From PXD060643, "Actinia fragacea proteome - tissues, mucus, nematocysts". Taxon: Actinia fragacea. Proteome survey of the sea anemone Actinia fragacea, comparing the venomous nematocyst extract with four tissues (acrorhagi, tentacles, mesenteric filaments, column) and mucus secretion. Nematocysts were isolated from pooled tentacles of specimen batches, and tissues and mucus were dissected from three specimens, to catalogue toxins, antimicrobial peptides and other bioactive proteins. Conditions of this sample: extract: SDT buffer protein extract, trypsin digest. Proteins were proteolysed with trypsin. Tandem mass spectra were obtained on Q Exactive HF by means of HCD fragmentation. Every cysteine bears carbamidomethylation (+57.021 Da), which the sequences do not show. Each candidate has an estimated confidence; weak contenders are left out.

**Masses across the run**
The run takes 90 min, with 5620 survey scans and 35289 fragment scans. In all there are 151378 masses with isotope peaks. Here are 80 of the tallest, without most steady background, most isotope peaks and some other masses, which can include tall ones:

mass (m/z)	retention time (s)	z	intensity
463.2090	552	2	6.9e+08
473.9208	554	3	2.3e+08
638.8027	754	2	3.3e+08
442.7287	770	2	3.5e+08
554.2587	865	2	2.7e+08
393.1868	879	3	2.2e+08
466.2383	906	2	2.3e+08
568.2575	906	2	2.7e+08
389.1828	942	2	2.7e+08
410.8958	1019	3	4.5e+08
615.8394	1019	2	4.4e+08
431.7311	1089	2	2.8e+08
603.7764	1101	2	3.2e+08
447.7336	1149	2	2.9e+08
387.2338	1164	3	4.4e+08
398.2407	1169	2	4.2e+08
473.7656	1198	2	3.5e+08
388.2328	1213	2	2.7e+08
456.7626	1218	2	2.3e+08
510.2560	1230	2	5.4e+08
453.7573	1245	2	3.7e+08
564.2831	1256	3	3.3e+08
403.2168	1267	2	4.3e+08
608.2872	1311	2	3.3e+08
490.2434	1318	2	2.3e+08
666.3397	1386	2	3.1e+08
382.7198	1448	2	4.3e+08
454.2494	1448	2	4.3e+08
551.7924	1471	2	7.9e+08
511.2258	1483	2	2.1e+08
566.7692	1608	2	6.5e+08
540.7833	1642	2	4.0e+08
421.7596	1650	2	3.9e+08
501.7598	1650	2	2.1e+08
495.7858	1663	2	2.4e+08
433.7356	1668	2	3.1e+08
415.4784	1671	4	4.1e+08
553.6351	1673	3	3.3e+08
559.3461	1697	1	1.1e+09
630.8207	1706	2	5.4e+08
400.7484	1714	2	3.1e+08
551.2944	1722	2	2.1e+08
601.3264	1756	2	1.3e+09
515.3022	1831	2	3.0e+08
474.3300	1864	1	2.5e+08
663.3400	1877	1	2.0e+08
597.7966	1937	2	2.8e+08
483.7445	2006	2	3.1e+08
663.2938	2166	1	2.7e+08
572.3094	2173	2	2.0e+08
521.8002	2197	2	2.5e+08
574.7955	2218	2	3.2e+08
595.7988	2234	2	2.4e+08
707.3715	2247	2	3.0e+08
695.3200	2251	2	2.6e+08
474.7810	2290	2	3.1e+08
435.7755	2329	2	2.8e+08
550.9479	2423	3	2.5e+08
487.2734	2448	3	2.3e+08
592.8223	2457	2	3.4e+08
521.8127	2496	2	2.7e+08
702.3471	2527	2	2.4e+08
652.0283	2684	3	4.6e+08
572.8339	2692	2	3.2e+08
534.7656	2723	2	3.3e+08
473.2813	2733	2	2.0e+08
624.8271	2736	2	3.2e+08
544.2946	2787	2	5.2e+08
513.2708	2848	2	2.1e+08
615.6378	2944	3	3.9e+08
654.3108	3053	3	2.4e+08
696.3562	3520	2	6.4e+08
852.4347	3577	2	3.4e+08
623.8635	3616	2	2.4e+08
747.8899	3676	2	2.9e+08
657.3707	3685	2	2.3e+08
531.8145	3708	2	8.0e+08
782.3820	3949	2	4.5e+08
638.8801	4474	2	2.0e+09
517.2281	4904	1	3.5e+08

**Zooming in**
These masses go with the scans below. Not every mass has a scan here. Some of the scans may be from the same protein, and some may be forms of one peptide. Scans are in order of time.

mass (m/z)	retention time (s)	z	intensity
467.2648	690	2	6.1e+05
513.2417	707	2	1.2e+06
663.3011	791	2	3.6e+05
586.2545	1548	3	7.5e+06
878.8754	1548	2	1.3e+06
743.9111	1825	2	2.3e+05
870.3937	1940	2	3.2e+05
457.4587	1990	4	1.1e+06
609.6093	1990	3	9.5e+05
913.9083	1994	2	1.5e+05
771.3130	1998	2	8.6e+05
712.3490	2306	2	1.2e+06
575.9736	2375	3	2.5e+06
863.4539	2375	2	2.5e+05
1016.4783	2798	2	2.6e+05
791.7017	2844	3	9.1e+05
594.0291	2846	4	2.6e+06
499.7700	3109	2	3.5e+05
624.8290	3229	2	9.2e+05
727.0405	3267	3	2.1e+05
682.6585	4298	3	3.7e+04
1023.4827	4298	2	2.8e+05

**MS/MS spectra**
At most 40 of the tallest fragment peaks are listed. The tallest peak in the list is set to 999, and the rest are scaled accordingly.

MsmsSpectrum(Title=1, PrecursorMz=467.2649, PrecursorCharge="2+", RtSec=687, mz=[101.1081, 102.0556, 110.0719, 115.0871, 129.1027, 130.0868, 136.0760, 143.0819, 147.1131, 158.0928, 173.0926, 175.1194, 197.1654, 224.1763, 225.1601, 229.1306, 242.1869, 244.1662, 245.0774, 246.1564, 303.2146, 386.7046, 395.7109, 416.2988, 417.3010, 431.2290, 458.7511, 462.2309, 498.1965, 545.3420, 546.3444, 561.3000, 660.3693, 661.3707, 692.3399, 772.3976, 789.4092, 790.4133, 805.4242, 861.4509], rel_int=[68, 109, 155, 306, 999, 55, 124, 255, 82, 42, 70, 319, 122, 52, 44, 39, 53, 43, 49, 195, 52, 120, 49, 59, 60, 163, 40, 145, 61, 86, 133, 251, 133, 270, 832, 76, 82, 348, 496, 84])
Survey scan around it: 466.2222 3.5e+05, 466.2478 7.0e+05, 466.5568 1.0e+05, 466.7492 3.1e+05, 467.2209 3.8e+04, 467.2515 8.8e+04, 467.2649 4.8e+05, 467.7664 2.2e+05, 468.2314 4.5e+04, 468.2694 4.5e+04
Top candidate: KLMVSEAR
Certainty: confident, 99%
Peak assignments: {"y1": 175.1194, "y2": 246.1564, "y4": 462.2309, "y5": 561.3000, "y6": 692.3399, "y7": 805.4242, "b2": 242.1869, "y1-NH3": 158.0928, "y2-NH3": 229.1306, "b2-H2O": 224.1763, "b2-NH3": 225.1601, "a1": 101.1081, "prec-NH3^2": 458.7511, "imm E": 102.0556}

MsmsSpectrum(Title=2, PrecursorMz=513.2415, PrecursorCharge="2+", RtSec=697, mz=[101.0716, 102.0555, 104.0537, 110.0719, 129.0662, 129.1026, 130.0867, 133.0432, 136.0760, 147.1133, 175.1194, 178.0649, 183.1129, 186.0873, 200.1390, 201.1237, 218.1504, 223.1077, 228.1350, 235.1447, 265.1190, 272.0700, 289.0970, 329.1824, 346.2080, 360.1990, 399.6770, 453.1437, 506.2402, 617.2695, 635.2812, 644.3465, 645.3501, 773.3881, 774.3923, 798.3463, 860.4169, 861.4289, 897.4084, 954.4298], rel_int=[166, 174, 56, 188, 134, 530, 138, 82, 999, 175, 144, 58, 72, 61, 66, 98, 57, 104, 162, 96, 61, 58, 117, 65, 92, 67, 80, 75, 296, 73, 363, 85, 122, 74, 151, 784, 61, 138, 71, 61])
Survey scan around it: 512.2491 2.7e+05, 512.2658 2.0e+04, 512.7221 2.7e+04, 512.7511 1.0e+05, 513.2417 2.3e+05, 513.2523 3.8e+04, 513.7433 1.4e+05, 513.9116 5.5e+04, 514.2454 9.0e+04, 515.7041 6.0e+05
Top candidate: AGVYECQAK
Certainty: confident, 99%
Peak assignments: {"y1": 147.1133, "y2": 218.1504, "y3": 346.2080, "y4": 506.2402, "y5": 635.2812, "y6": 798.3463, "y6^2": 399.6770, "y7": 897.4084, "y8": 954.4298, "b2": 129.0662, "b3": 228.1350, "y1-H2O": 129.1026, "y1-NH3": 130.0867, "y2-NH3": 201.1237, "y3-NH3": 329.1824, "y5-H2O": 617.2695, "a2": 101.0716, "a3": 200.1390, "internal CQ": 289.0970, "internal YEC": 453.1437, "imm E": 102.0555, "imm C(cam)": 133.0432, "imm Y": 136.0760}

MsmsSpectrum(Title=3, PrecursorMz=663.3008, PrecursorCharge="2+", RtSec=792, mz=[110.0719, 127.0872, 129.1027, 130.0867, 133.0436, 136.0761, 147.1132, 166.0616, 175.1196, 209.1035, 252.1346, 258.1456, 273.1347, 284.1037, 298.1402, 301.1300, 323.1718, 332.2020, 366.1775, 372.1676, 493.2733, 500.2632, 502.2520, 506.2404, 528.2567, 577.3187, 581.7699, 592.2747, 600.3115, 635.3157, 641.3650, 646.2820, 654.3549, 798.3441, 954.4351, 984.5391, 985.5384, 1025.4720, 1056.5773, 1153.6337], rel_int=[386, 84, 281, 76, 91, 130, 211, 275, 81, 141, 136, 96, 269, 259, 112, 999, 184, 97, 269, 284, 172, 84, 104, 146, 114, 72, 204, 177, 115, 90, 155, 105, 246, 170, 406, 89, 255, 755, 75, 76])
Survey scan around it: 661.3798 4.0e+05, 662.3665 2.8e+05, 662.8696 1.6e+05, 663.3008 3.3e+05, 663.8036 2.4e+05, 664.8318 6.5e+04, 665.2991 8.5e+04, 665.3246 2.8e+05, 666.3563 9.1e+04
Compared with scan 2, the neutral mass is about 300.12 Da heavier. The peaks in common include scan 2's y1, y4, y6 and y8. Moved by the same mass: scan 2's b3 to 528.2567 (b5 here).
Top candidate: YHAGVYECQAK
Certainty: confident, 99%
Peak assignments: {"y1": 147.1132, "y4": 506.2404, "y6": 798.3441, "y8": 954.4351, "y9": 1025.4720, "y10^2": 581.7699, "b2": 301.1300, "b3": 372.1676, "b5": 528.2567, "y1-H2O": 129.1027, "y1-NH3": 130.0867, "a2": 273.1347, "a5": 500.2632, "internal HA": 209.1035, "imm H": 110.0719, "imm C(cam)": 133.0436, "imm Y": 136.0761}

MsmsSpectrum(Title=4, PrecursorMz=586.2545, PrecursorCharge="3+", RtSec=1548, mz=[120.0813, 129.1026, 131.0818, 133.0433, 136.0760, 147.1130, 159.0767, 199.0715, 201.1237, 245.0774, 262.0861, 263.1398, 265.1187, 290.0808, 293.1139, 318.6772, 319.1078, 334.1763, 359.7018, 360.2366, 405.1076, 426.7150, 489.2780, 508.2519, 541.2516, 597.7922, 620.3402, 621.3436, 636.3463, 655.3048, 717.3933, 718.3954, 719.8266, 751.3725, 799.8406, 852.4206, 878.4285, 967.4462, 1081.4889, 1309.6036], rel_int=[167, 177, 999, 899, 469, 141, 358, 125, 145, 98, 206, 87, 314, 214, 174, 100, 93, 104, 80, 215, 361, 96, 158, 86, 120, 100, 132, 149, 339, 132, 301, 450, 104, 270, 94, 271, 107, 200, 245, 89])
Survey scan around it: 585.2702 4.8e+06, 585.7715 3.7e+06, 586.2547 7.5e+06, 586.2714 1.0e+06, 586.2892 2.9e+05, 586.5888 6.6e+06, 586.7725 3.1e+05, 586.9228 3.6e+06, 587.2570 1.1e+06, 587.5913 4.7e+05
Top candidate: SACEDLNDTDFEGRK
Certainty: confident, 99%
Peak assignments: {"y1": 147.1130, "y3": 360.2366, "y4": 489.2780, "y5": 636.3463, "y5^2": 318.6772, "y6": 751.3725, "y7": 852.4206, "y7^2": 426.7150, "y8": 967.4462, "y9": 1081.4889, "y9^2": 541.2516, "y10^2": 597.7922, "y11": 1309.6036, "y11^2": 655.3048, "y12^2": 719.8266, "y13^2": 799.8406, "b2": 159.0767, "b3": 319.1078, "y1-H2O": 129.1026, "a2": 131.0818, "internal ED": 245.0774, "internal CE-CO": 262.0861, "internal CE": 290.0808, "internal CED": 405.1076, "imm F": 120.0813, "imm C(cam)": 133.0433}

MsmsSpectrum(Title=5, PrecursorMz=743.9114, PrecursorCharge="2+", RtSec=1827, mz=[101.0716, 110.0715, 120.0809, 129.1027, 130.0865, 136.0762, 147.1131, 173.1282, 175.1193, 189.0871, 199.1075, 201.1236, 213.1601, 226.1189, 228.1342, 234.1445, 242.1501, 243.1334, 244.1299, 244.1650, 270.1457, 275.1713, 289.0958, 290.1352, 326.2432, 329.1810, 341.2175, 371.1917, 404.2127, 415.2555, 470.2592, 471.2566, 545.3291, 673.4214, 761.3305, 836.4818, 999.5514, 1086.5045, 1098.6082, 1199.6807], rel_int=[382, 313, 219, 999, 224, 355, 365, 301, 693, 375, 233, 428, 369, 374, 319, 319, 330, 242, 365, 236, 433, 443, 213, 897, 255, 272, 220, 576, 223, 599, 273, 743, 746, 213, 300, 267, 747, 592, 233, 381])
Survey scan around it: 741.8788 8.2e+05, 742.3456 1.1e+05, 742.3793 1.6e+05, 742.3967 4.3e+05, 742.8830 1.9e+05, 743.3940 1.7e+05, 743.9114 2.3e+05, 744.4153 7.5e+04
Top candidate: TSVTVYYKPTISK
Certainty: confident, 99%
Peak assignments: {"y1": 147.1131, "y2": 234.1445, "y5": 545.3291, "y6": 673.4214, "y7": 836.4818, "y8": 999.5514, "y9": 1098.6082, "y10": 1199.6807, "b2": 189.0871, "y1-H2O": 129.1027, "y1-NH3": 130.0865, "b3-H2O": 270.1457, "b4-H2O": 371.1917, "b5-H2O": 470.2592, "imm Y": 136.0762}

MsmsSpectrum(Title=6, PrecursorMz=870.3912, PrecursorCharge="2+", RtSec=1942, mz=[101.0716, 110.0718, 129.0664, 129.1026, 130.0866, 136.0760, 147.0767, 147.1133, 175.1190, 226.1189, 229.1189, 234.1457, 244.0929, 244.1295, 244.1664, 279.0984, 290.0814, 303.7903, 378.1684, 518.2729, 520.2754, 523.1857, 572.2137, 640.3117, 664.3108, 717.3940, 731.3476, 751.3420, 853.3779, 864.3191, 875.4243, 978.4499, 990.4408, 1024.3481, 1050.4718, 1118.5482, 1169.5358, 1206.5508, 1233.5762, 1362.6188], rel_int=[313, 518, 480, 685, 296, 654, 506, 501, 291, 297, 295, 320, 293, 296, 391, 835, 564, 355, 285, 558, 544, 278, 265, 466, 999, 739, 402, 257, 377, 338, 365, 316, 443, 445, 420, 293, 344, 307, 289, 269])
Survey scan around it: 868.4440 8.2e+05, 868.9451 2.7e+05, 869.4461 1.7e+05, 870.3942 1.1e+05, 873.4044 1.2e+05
Top candidate: YDVEDKDLEDHFSK
Certainty: confident, 99%
Peak assignments: {"y1": 147.1133, "y2": 234.1457, "y4": 518.2729, "y7": 875.4243, "y9": 1118.5482, "y10": 1233.5762, "y11": 1362.6188, "y12^2": 731.3476, "b2": 279.0984, "b3": 378.1684, "b8": 978.4499, "y1-H2O": 129.1026, "y1-NH3": 130.0866, "imm H": 110.0718, "imm Y": 136.0760}

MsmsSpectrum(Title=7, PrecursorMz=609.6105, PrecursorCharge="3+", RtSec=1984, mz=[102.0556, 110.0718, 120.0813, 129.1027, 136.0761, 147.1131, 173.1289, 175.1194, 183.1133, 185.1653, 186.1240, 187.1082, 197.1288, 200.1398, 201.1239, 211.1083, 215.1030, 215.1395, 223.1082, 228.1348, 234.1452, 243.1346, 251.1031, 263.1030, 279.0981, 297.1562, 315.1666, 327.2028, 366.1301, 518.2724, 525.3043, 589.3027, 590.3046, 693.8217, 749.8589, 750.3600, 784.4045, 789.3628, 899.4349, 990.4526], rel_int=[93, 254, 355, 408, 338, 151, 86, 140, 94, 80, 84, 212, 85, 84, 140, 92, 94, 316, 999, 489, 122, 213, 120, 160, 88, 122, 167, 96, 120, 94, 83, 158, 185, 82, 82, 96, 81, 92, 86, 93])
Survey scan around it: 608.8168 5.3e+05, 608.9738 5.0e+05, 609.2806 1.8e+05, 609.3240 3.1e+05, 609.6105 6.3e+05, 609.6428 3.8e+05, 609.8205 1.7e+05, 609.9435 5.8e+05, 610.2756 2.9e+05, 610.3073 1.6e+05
Relative to scan 6, the neutral mass is about 87.04 Da heavier. The peaks in common include scan 6's y1, y2 and y4. Moved by the same mass: that scan's b2 to 366.1301 (b3 here).
Top candidate: SYDVEDKDLEDHFSK
Certainty: probable, 90%
Peak assignments: {"y1": 147.1131, "y2": 234.1452, "y4": 518.2724, "y8": 990.4526, "b2": 251.1031, "b3": 366.1301, "y1-H2O": 129.1027, "a2": 223.1082, "imm E": 102.0556, "imm H": 110.0718, "imm F": 120.0813, "imm Y": 136.0761}

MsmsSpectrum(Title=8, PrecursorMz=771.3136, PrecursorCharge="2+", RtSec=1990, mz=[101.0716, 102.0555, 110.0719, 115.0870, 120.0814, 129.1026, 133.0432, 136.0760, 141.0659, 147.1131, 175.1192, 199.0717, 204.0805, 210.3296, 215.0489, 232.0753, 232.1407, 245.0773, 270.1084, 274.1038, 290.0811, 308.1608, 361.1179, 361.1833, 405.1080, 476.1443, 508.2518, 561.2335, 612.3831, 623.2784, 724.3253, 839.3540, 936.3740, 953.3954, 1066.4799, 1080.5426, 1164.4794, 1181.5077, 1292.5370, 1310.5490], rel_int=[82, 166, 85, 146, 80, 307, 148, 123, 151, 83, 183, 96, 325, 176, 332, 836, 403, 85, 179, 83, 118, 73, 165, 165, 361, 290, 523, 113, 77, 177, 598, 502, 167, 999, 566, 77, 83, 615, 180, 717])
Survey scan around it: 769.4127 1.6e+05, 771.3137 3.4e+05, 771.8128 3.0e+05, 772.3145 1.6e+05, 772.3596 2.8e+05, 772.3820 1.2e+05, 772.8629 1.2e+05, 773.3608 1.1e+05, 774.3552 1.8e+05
Top candidate: ACEDLNDTDFEGR
Certainty: confident, 99%
Peak assignments: {"y1": 175.1192, "y2": 232.1407, "y3": 361.1833, "y4": 508.2518, "y5": 623.2784, "y6": 724.3253, "y7": 839.3540, "y8": 953.3954, "y9": 1066.4799, "y10": 1181.5077, "y11": 1310.5490, "b2": 232.0753, "b3": 361.1179, "b4": 476.1443, "y8-NH3": 936.3740, "y10-NH3": 1164.4794, "y11-H2O": 1292.5370, "a2": 204.0805, "internal ED": 245.0773, "internal CE": 290.0811, "internal CED": 405.1080, "imm E": 102.0555, "imm F": 120.0814, "imm C(cam)": 133.0432}

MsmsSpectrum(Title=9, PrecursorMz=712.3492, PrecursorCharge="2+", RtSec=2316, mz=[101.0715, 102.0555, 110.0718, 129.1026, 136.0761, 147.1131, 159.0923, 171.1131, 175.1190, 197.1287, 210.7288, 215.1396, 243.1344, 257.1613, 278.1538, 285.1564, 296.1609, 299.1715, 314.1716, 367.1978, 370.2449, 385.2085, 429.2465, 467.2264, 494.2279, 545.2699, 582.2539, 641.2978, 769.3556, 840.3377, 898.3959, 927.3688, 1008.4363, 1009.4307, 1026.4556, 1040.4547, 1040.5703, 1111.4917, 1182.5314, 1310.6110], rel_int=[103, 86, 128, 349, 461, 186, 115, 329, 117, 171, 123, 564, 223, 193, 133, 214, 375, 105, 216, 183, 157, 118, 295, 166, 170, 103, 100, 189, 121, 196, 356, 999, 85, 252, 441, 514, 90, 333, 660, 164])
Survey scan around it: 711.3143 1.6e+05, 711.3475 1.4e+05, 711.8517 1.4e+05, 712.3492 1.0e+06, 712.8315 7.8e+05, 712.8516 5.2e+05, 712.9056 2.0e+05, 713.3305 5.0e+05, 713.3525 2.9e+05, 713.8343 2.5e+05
Top candidate: IGAGVQEQFSEMK
Certainty: confident, 99%
Peak assignments: {"y1": 147.1131, "y2": 278.1538, "y4": 494.2279, "y5": 641.2978, "y6": 769.3556, "y7": 898.3959, "y8": 1026.4556, "y12": 1310.6110, "b2": 171.1131, "b4": 299.1715, "y1-H2O": 129.1026, "y8-NH3": 1009.4307, "internal GVQ": 285.1564, "imm Q": 101.0715, "imm E": 102.0555}
Further peaks fit a co-eluting peptide: EIAALSEEDYER, 2+, precursor 712.83. Ions: y1 175.1190, b2 243.1344, b3 314.1716, b4 385.2085, y3 467.2264, y4 582.2539, y6 840.3377, y7 927.3688, y8 1040.4547, y9 1111.4917, y10 1182.5314

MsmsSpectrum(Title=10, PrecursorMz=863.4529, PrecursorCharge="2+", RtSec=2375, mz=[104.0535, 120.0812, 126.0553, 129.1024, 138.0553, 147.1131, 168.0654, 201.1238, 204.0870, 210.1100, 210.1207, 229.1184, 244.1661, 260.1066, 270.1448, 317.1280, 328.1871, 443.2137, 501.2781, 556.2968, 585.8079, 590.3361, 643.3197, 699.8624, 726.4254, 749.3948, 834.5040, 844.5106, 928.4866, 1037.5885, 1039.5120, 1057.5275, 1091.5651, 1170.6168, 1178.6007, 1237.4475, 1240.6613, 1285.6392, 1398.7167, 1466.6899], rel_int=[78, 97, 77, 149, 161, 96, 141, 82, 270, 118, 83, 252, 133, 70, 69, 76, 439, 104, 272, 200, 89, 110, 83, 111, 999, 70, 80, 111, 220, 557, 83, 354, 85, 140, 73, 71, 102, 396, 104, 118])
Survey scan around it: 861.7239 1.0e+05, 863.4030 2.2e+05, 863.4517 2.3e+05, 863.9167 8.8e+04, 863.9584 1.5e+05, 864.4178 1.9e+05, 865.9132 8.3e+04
Top candidate: IDVIDIESDPKPQTR
Certainty: confident, 99%
Peak assignments: {"y4": 501.2781, "y6": 726.4254, "y8": 928.4866, "y9": 1057.5275, "y10": 1170.6168, "y10^2": 585.8079, "y11": 1285.6392, "y11^2": 643.3197, "y12": 1398.7167, "y12^2": 699.8624, "y13^2": 749.3948, "b2": 229.1184, "b3": 328.1871, "b5": 556.2968, "y9-H2O": 1039.5120, "a2": 201.1238, "internal DVID": 443.2137}

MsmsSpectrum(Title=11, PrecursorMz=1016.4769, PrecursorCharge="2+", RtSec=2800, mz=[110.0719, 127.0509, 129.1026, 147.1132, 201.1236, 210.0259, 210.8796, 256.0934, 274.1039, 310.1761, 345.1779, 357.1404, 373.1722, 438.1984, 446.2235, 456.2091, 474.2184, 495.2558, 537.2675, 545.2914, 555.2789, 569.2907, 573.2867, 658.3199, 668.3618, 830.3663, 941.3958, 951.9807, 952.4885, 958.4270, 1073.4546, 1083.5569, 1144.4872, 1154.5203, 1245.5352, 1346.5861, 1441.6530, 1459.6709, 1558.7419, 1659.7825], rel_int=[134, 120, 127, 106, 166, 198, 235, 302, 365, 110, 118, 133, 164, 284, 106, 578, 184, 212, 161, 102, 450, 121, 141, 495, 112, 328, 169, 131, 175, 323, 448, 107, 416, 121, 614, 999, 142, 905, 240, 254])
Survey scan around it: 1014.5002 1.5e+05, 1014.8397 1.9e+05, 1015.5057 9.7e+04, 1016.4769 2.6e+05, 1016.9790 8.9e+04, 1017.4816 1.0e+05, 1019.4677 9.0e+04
Top candidate: GSEVTVLTTADQGDYGQYK
Certainty: confident, 99%
Peak assignments: {"y1": 147.1132, "y2": 310.1761, "y4": 495.2558, "y5": 658.3199, "y7": 830.3663, "y8": 958.4270, "y9": 1073.4546, "y10": 1144.4872, "y11": 1245.5352, "y12": 1346.5861, "y13": 1459.6709, "y14": 1558.7419, "y15": 1659.7825, "b3": 274.1039, "b4": 373.1722, "b5": 474.2184, "b6": 573.2867, "y1-H2O": 129.1026, "y8-NH3": 941.3958, "y13-H2O": 1441.6530, "b2-H2O": 127.0509, "b3-H2O": 256.0934, "b5-H2O": 456.2091, "b6-H2O": 555.2789, "b7-H2O": 668.3618, "a4": 345.1779, "a5": 446.2235, "a6": 545.2914, "internal VT": 201.1236}

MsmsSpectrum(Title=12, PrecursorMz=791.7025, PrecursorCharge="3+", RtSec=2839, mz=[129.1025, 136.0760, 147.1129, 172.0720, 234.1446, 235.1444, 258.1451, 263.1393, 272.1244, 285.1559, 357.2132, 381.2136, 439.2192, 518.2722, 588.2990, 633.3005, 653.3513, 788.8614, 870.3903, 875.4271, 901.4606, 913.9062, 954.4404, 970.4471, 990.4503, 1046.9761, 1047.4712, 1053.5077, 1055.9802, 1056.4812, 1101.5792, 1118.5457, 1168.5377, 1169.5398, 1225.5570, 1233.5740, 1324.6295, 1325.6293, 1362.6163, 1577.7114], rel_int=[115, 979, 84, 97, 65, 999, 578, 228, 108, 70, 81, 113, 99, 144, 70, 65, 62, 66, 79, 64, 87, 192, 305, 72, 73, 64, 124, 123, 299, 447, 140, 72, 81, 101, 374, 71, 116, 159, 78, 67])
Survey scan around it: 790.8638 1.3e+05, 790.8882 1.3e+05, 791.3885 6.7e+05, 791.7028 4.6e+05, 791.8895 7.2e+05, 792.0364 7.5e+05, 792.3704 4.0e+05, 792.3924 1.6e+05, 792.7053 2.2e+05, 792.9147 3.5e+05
Compared with scan 7, the neutral mass is about 546.28 Da heavier. Shared peaks include that scan's y1, y2, y4 and y8.
Top candidate: YVGNLSYDVEDKDLEDHFSK
Certainty: confident, 99%
Peak assignments: {"y1": 147.1129, "y2": 234.1446, "y3": 381.2136, "y4": 518.2722, "y5": 633.3005, "y7": 875.4271, "y8": 990.4503, "y9": 1118.5457, "y10": 1233.5740, "y11": 1362.6163, "y13^2": 788.8614, "y14^2": 870.3903, "y15^2": 913.9062, "y16^2": 970.4471, "y18^2": 1055.9802, "b2": 263.1393, "y1-H2O": 129.1025, "y18-H2O^2": 1046.9761, "y18-NH3^2": 1047.4712, "a2": 235.1444, "internal GN": 172.0720, "internal GNL": 285.1559, "internal KDL": 357.2132, "imm Y": 136.0760, "y18^2 iso1": 1056.4812}

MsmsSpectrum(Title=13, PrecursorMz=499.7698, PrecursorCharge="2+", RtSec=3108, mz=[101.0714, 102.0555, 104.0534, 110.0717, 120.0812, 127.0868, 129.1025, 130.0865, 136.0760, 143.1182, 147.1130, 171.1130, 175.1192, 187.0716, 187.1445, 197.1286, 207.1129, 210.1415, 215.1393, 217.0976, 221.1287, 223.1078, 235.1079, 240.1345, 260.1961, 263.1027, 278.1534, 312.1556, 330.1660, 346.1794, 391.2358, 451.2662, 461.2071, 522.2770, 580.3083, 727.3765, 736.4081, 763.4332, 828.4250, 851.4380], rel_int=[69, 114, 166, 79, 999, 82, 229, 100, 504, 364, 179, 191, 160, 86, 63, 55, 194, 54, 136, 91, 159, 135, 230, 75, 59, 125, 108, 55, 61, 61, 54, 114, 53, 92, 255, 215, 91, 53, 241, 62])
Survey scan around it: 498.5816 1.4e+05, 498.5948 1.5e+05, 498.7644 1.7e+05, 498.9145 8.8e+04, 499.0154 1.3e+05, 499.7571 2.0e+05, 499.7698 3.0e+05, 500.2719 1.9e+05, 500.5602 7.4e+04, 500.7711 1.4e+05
Top candidate: GLTFELYR
Certainty: confident, 99%
Peak assignments: {"y1": 175.1192, "y3": 451.2662, "y4": 580.3083, "y5": 727.3765, "y6": 828.4250, "b2": 171.1130, "a2": 143.1182, "internal LT-CO": 187.1445, "internal LT-H2O": 197.1286, "internal LT": 215.1393, "imm E": 102.0555, "imm F": 120.0812, "imm Y": 136.0760}

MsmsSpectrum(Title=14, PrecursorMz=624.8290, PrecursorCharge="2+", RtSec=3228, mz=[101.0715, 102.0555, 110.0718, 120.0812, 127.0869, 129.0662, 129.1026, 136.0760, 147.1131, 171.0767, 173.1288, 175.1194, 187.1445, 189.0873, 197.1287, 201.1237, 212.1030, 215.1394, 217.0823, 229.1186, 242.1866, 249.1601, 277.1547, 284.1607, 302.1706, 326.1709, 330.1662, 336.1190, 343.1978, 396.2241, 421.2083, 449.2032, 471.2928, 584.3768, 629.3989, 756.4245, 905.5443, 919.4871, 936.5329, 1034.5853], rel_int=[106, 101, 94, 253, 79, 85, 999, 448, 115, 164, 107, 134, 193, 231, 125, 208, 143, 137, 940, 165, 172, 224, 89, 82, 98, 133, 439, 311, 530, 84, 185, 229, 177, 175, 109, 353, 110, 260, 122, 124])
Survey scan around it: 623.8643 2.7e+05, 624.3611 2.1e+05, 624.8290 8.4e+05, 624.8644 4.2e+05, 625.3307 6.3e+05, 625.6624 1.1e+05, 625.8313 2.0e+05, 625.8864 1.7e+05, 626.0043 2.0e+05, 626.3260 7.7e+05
Top candidate: TDLYGDLKPNL
Certainty: confident, 99%
Peak assignments: {"y3": 343.1978, "y4": 471.2928, "y5": 584.3768, "y7": 756.4245, "y8": 919.4871, "b2": 217.0823, "b3": 330.1662, "y2-NH3": 229.1186, "y3-NH3": 326.1709, "a2": 189.0873, "a3": 302.1706, "internal PN": 212.1030, "internal LK": 242.1866, "internal LY-CO": 249.1601, "internal LY": 277.1547, "internal YGD": 336.1190, "internal DLYG": 449.2032, "imm Y": 136.0760}

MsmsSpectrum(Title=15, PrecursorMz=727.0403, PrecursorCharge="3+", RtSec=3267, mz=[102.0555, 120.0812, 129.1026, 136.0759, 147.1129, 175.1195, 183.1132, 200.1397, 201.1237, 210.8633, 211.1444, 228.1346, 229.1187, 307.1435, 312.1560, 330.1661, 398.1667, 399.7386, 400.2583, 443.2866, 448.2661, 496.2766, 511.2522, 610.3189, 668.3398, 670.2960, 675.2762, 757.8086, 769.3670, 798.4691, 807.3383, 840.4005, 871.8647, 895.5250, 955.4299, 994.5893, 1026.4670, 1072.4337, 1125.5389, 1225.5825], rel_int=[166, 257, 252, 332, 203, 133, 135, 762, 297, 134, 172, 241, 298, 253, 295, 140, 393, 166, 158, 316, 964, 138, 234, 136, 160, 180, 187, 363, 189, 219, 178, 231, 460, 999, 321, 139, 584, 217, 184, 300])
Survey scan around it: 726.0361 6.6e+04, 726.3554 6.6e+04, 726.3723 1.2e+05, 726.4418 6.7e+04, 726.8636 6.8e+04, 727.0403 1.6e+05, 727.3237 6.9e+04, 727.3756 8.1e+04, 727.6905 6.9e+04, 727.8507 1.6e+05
Top candidate: ESANCIPGNEIVPPVTTPVGK
Certainty: probable, 90%
Peak assignments: {"y1": 147.1129, "y4": 400.2583, "y8": 798.4691, "y8^2": 399.7386, "y9": 895.5250, "y9^2": 448.2661, "y10": 994.5893, "b6": 675.2762, "b10": 1072.4337, "y1-H2O": 129.1026, "a1": 102.0555, "internal PGNE": 398.1667, "internal PPVTT": 496.2766, "internal PGNEI": 511.2522, "internal PGNEIV": 610.3189}

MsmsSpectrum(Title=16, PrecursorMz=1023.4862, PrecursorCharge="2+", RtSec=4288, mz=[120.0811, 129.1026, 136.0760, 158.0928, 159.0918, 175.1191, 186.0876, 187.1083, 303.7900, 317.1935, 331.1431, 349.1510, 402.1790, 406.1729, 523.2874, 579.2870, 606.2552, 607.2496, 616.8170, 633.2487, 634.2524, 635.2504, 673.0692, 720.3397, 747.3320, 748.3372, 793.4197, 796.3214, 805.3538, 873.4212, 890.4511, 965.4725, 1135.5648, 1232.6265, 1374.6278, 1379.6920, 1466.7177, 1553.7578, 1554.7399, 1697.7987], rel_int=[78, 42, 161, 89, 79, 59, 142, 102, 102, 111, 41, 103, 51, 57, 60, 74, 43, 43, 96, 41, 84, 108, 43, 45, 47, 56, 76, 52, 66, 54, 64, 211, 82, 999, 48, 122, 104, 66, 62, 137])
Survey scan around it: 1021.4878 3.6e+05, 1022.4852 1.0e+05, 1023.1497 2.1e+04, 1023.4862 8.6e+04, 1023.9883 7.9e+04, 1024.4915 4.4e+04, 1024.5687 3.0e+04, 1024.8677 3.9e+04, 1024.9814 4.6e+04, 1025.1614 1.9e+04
Top candidate: NAYGSSSFPGIGDTLFDAAR
Certainty: confident, 99%
Peak assignments: {"y1": 175.1191, "y3": 317.1935, "y5": 579.2870, "y7": 793.4197, "y9": 965.4725, "y11": 1135.5648, "y12": 1232.6265, "y12^2": 616.8170, "y13": 1379.6920, "y14": 1466.7177, "y15": 1553.7578, "y17": 1697.7987, "b2": 186.0876, "b3": 349.1510, "b4": 406.1729, "b3-H2O": 331.1431, "b8-H2O": 796.3214, "a2": 158.0928, "imm F": 120.0811, "imm Y": 136.0760}

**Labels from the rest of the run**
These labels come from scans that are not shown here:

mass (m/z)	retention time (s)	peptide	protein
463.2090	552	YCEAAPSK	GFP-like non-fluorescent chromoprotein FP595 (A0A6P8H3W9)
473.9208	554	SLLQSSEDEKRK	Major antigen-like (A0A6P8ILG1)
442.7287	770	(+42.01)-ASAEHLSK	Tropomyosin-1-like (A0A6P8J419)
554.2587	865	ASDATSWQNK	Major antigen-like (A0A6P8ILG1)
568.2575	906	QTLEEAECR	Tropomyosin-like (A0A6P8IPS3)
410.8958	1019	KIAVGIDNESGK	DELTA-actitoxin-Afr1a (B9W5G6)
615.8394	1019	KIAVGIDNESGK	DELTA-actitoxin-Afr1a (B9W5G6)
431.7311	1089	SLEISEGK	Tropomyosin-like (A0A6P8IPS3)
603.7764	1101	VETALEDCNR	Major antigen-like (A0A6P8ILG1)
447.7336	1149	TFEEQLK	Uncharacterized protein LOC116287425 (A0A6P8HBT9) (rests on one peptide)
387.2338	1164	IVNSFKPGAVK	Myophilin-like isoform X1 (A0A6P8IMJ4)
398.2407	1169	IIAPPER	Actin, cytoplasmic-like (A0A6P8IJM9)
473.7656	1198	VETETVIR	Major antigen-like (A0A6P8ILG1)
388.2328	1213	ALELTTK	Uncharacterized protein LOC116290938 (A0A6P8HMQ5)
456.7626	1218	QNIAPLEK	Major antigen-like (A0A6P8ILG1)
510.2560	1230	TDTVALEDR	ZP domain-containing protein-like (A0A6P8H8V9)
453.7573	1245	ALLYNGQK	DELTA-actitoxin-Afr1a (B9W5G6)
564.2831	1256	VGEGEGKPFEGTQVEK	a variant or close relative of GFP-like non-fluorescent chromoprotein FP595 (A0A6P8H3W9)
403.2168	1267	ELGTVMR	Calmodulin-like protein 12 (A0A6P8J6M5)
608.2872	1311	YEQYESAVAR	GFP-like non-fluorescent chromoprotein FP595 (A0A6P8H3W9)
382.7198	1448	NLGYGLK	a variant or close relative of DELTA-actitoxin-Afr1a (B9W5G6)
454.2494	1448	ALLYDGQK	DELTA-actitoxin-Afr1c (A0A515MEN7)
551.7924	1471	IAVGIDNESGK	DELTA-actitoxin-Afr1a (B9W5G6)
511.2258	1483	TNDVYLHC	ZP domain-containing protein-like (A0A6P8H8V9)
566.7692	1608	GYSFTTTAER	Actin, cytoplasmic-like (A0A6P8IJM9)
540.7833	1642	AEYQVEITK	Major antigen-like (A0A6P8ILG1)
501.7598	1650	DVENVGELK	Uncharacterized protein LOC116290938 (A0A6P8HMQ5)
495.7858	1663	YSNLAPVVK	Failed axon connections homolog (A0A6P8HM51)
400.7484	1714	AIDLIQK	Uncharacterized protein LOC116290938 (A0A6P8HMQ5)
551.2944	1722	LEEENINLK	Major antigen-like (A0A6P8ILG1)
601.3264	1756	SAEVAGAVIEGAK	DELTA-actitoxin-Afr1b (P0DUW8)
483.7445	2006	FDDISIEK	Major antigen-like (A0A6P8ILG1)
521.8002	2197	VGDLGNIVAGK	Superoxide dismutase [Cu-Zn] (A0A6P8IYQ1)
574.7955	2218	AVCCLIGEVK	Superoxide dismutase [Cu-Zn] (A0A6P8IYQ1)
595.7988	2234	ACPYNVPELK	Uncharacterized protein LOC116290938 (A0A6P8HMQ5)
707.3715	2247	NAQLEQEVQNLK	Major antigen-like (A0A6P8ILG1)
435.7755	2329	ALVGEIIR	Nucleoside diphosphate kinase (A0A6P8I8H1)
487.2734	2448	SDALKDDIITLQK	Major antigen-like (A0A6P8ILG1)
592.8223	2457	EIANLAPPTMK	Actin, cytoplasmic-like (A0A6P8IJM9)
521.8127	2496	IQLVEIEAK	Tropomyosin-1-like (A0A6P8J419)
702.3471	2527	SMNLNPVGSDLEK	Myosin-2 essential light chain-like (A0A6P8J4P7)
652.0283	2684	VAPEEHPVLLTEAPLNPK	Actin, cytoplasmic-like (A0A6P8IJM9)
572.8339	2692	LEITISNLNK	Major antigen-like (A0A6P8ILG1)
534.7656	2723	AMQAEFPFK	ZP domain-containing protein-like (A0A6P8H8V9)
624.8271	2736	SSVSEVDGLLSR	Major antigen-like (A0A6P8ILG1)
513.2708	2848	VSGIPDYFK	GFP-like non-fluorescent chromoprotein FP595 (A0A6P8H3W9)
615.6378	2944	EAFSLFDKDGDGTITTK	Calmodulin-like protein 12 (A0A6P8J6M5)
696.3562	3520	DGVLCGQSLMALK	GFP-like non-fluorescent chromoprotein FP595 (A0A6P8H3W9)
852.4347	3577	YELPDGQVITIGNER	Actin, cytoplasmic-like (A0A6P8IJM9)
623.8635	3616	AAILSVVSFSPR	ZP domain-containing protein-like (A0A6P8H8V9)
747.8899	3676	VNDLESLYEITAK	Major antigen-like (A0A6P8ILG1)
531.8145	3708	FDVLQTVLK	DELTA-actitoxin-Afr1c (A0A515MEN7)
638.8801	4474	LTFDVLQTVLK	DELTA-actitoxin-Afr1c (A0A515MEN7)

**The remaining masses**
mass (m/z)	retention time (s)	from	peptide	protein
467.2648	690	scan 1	KLMVSEAR	Glycine-rich RNA-binding protein-like isoform X1 (A0A6P8I4P7)
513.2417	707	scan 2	AGVYECQAK	Titin-like (A0A6P8J4I3)
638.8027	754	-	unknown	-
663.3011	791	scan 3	YHAGVYECQAK	Titin-like (A0A6P8J4I3)
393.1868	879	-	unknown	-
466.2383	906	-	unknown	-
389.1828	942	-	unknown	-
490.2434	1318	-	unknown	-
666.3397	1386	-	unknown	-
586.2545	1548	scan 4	SACEDLNDTDFEGRK	Glycine-rich RNA-binding protein-like isoform X1 (A0A6P8I4P7)
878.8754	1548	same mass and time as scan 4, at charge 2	SACEDLNDTDFEGRK	Glycine-rich RNA-binding protein-like isoform X1 (A0A6P8I4P7)
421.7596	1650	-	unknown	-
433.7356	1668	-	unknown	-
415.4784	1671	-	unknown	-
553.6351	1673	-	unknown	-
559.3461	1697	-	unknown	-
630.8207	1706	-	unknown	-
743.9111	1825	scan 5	TSVTVYYKPTISK	Titin-like (A0A6P8J4I3)
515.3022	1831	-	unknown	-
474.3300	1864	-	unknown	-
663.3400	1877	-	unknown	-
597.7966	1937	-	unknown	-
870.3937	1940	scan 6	YDVEDKDLEDHFSK	Glycine-rich RNA-binding protein-like isoform X1 (A0A6P8I4P7)
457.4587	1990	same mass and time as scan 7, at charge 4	SYDVEDKDLEDHFSK	Glycine-rich RNA-binding protein-like isoform X1 (A0A6P8I4P7)
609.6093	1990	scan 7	SYDVEDKDLEDHFSK	Glycine-rich RNA-binding protein-like isoform X1 (A0A6P8I4P7)
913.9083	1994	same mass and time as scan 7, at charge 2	SYDVEDKDLEDHFSK	Glycine-rich RNA-binding protein-like isoform X1 (A0A6P8I4P7)
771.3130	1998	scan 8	ACEDLNDTDFEGR	Glycine-rich RNA-binding protein-like isoform X1 (A0A6P8I4P7)
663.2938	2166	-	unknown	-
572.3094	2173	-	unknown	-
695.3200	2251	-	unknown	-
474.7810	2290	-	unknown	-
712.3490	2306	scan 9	IGAGVQEQFSEMK	Ubiquitin-like-conjugating enzyme ATG3 (A0A6P8I2R6)
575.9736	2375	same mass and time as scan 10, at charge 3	IDVIDIESDPKPQTR	Antho-RFamide neuropeptides type 2-like isoform X1 (A0A6P8I4A8)
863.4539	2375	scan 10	IDVIDIESDPKPQTR	Antho-RFamide neuropeptides type 2-like isoform X1 (A0A6P8I4A8)
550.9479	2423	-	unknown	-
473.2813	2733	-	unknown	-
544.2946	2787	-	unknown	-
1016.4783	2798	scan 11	GSEVTVLTTADQGDYGQYK	Titin-like (A0A6P8J4I3)
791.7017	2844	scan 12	YVGNLSYDVEDKDLEDHFSK	Glycine-rich RNA-binding protein-like isoform X1 (A0A6P8I4P7)
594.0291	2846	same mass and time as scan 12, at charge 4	YVGNLSYDVEDKDLEDHFSK	Glycine-rich RNA-binding protein-like isoform X1 (A0A6P8I4P7)
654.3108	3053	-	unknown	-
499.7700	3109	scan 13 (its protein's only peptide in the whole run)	GLTFELYR	Uncharacterized protein LOC116292101 (A0A6P8HFM3) (rests on one peptide)
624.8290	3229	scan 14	TDLYGDLKPNL	Deaminated glutathione amidase-like (A0A6P8I0L1)
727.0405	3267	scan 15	ESANCIPGNEIVPPVTTPVGK	Deaminated glutathione amidase-like (A0A6P8I0L1)
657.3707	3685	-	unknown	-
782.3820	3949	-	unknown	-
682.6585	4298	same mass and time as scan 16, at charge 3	NAYGSSSFPGIGDTLFDAAR	glutamate carboxypeptidase II (A0A6P8HBS9)
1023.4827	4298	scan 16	NAYGSSSFPGIGDTLFDAAR	glutamate carboxypeptidase II (A0A6P8HBS9)
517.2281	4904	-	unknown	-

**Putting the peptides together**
- Scans 1, 4, 6, 7, 8 and 12: 6 peptides of Glycine-rich RNA-binding protein-like isoform X1 (LOC116299049, A0A6P8I4P7, Actinia tenebrosa). These scans cover residues 9-28 and 61-82 of its 188 residues.
- Scans 2, 3, 5 and 11: 4 peptides of Titin-like (LOC116306908, A0A6P8J4I3, Actinia tenebrosa). These scans cover residues 963-981, 2400-2410 and 2422-2434 of its 2935 residues.
- Scans 14 and 15: 2 peptides of Deaminated glutathione amidase-like (LOC116294872, A0A6P8I0L1, Actinia tenebrosa). These scans cover residues 202-222 and 341-351 of its 351 residues.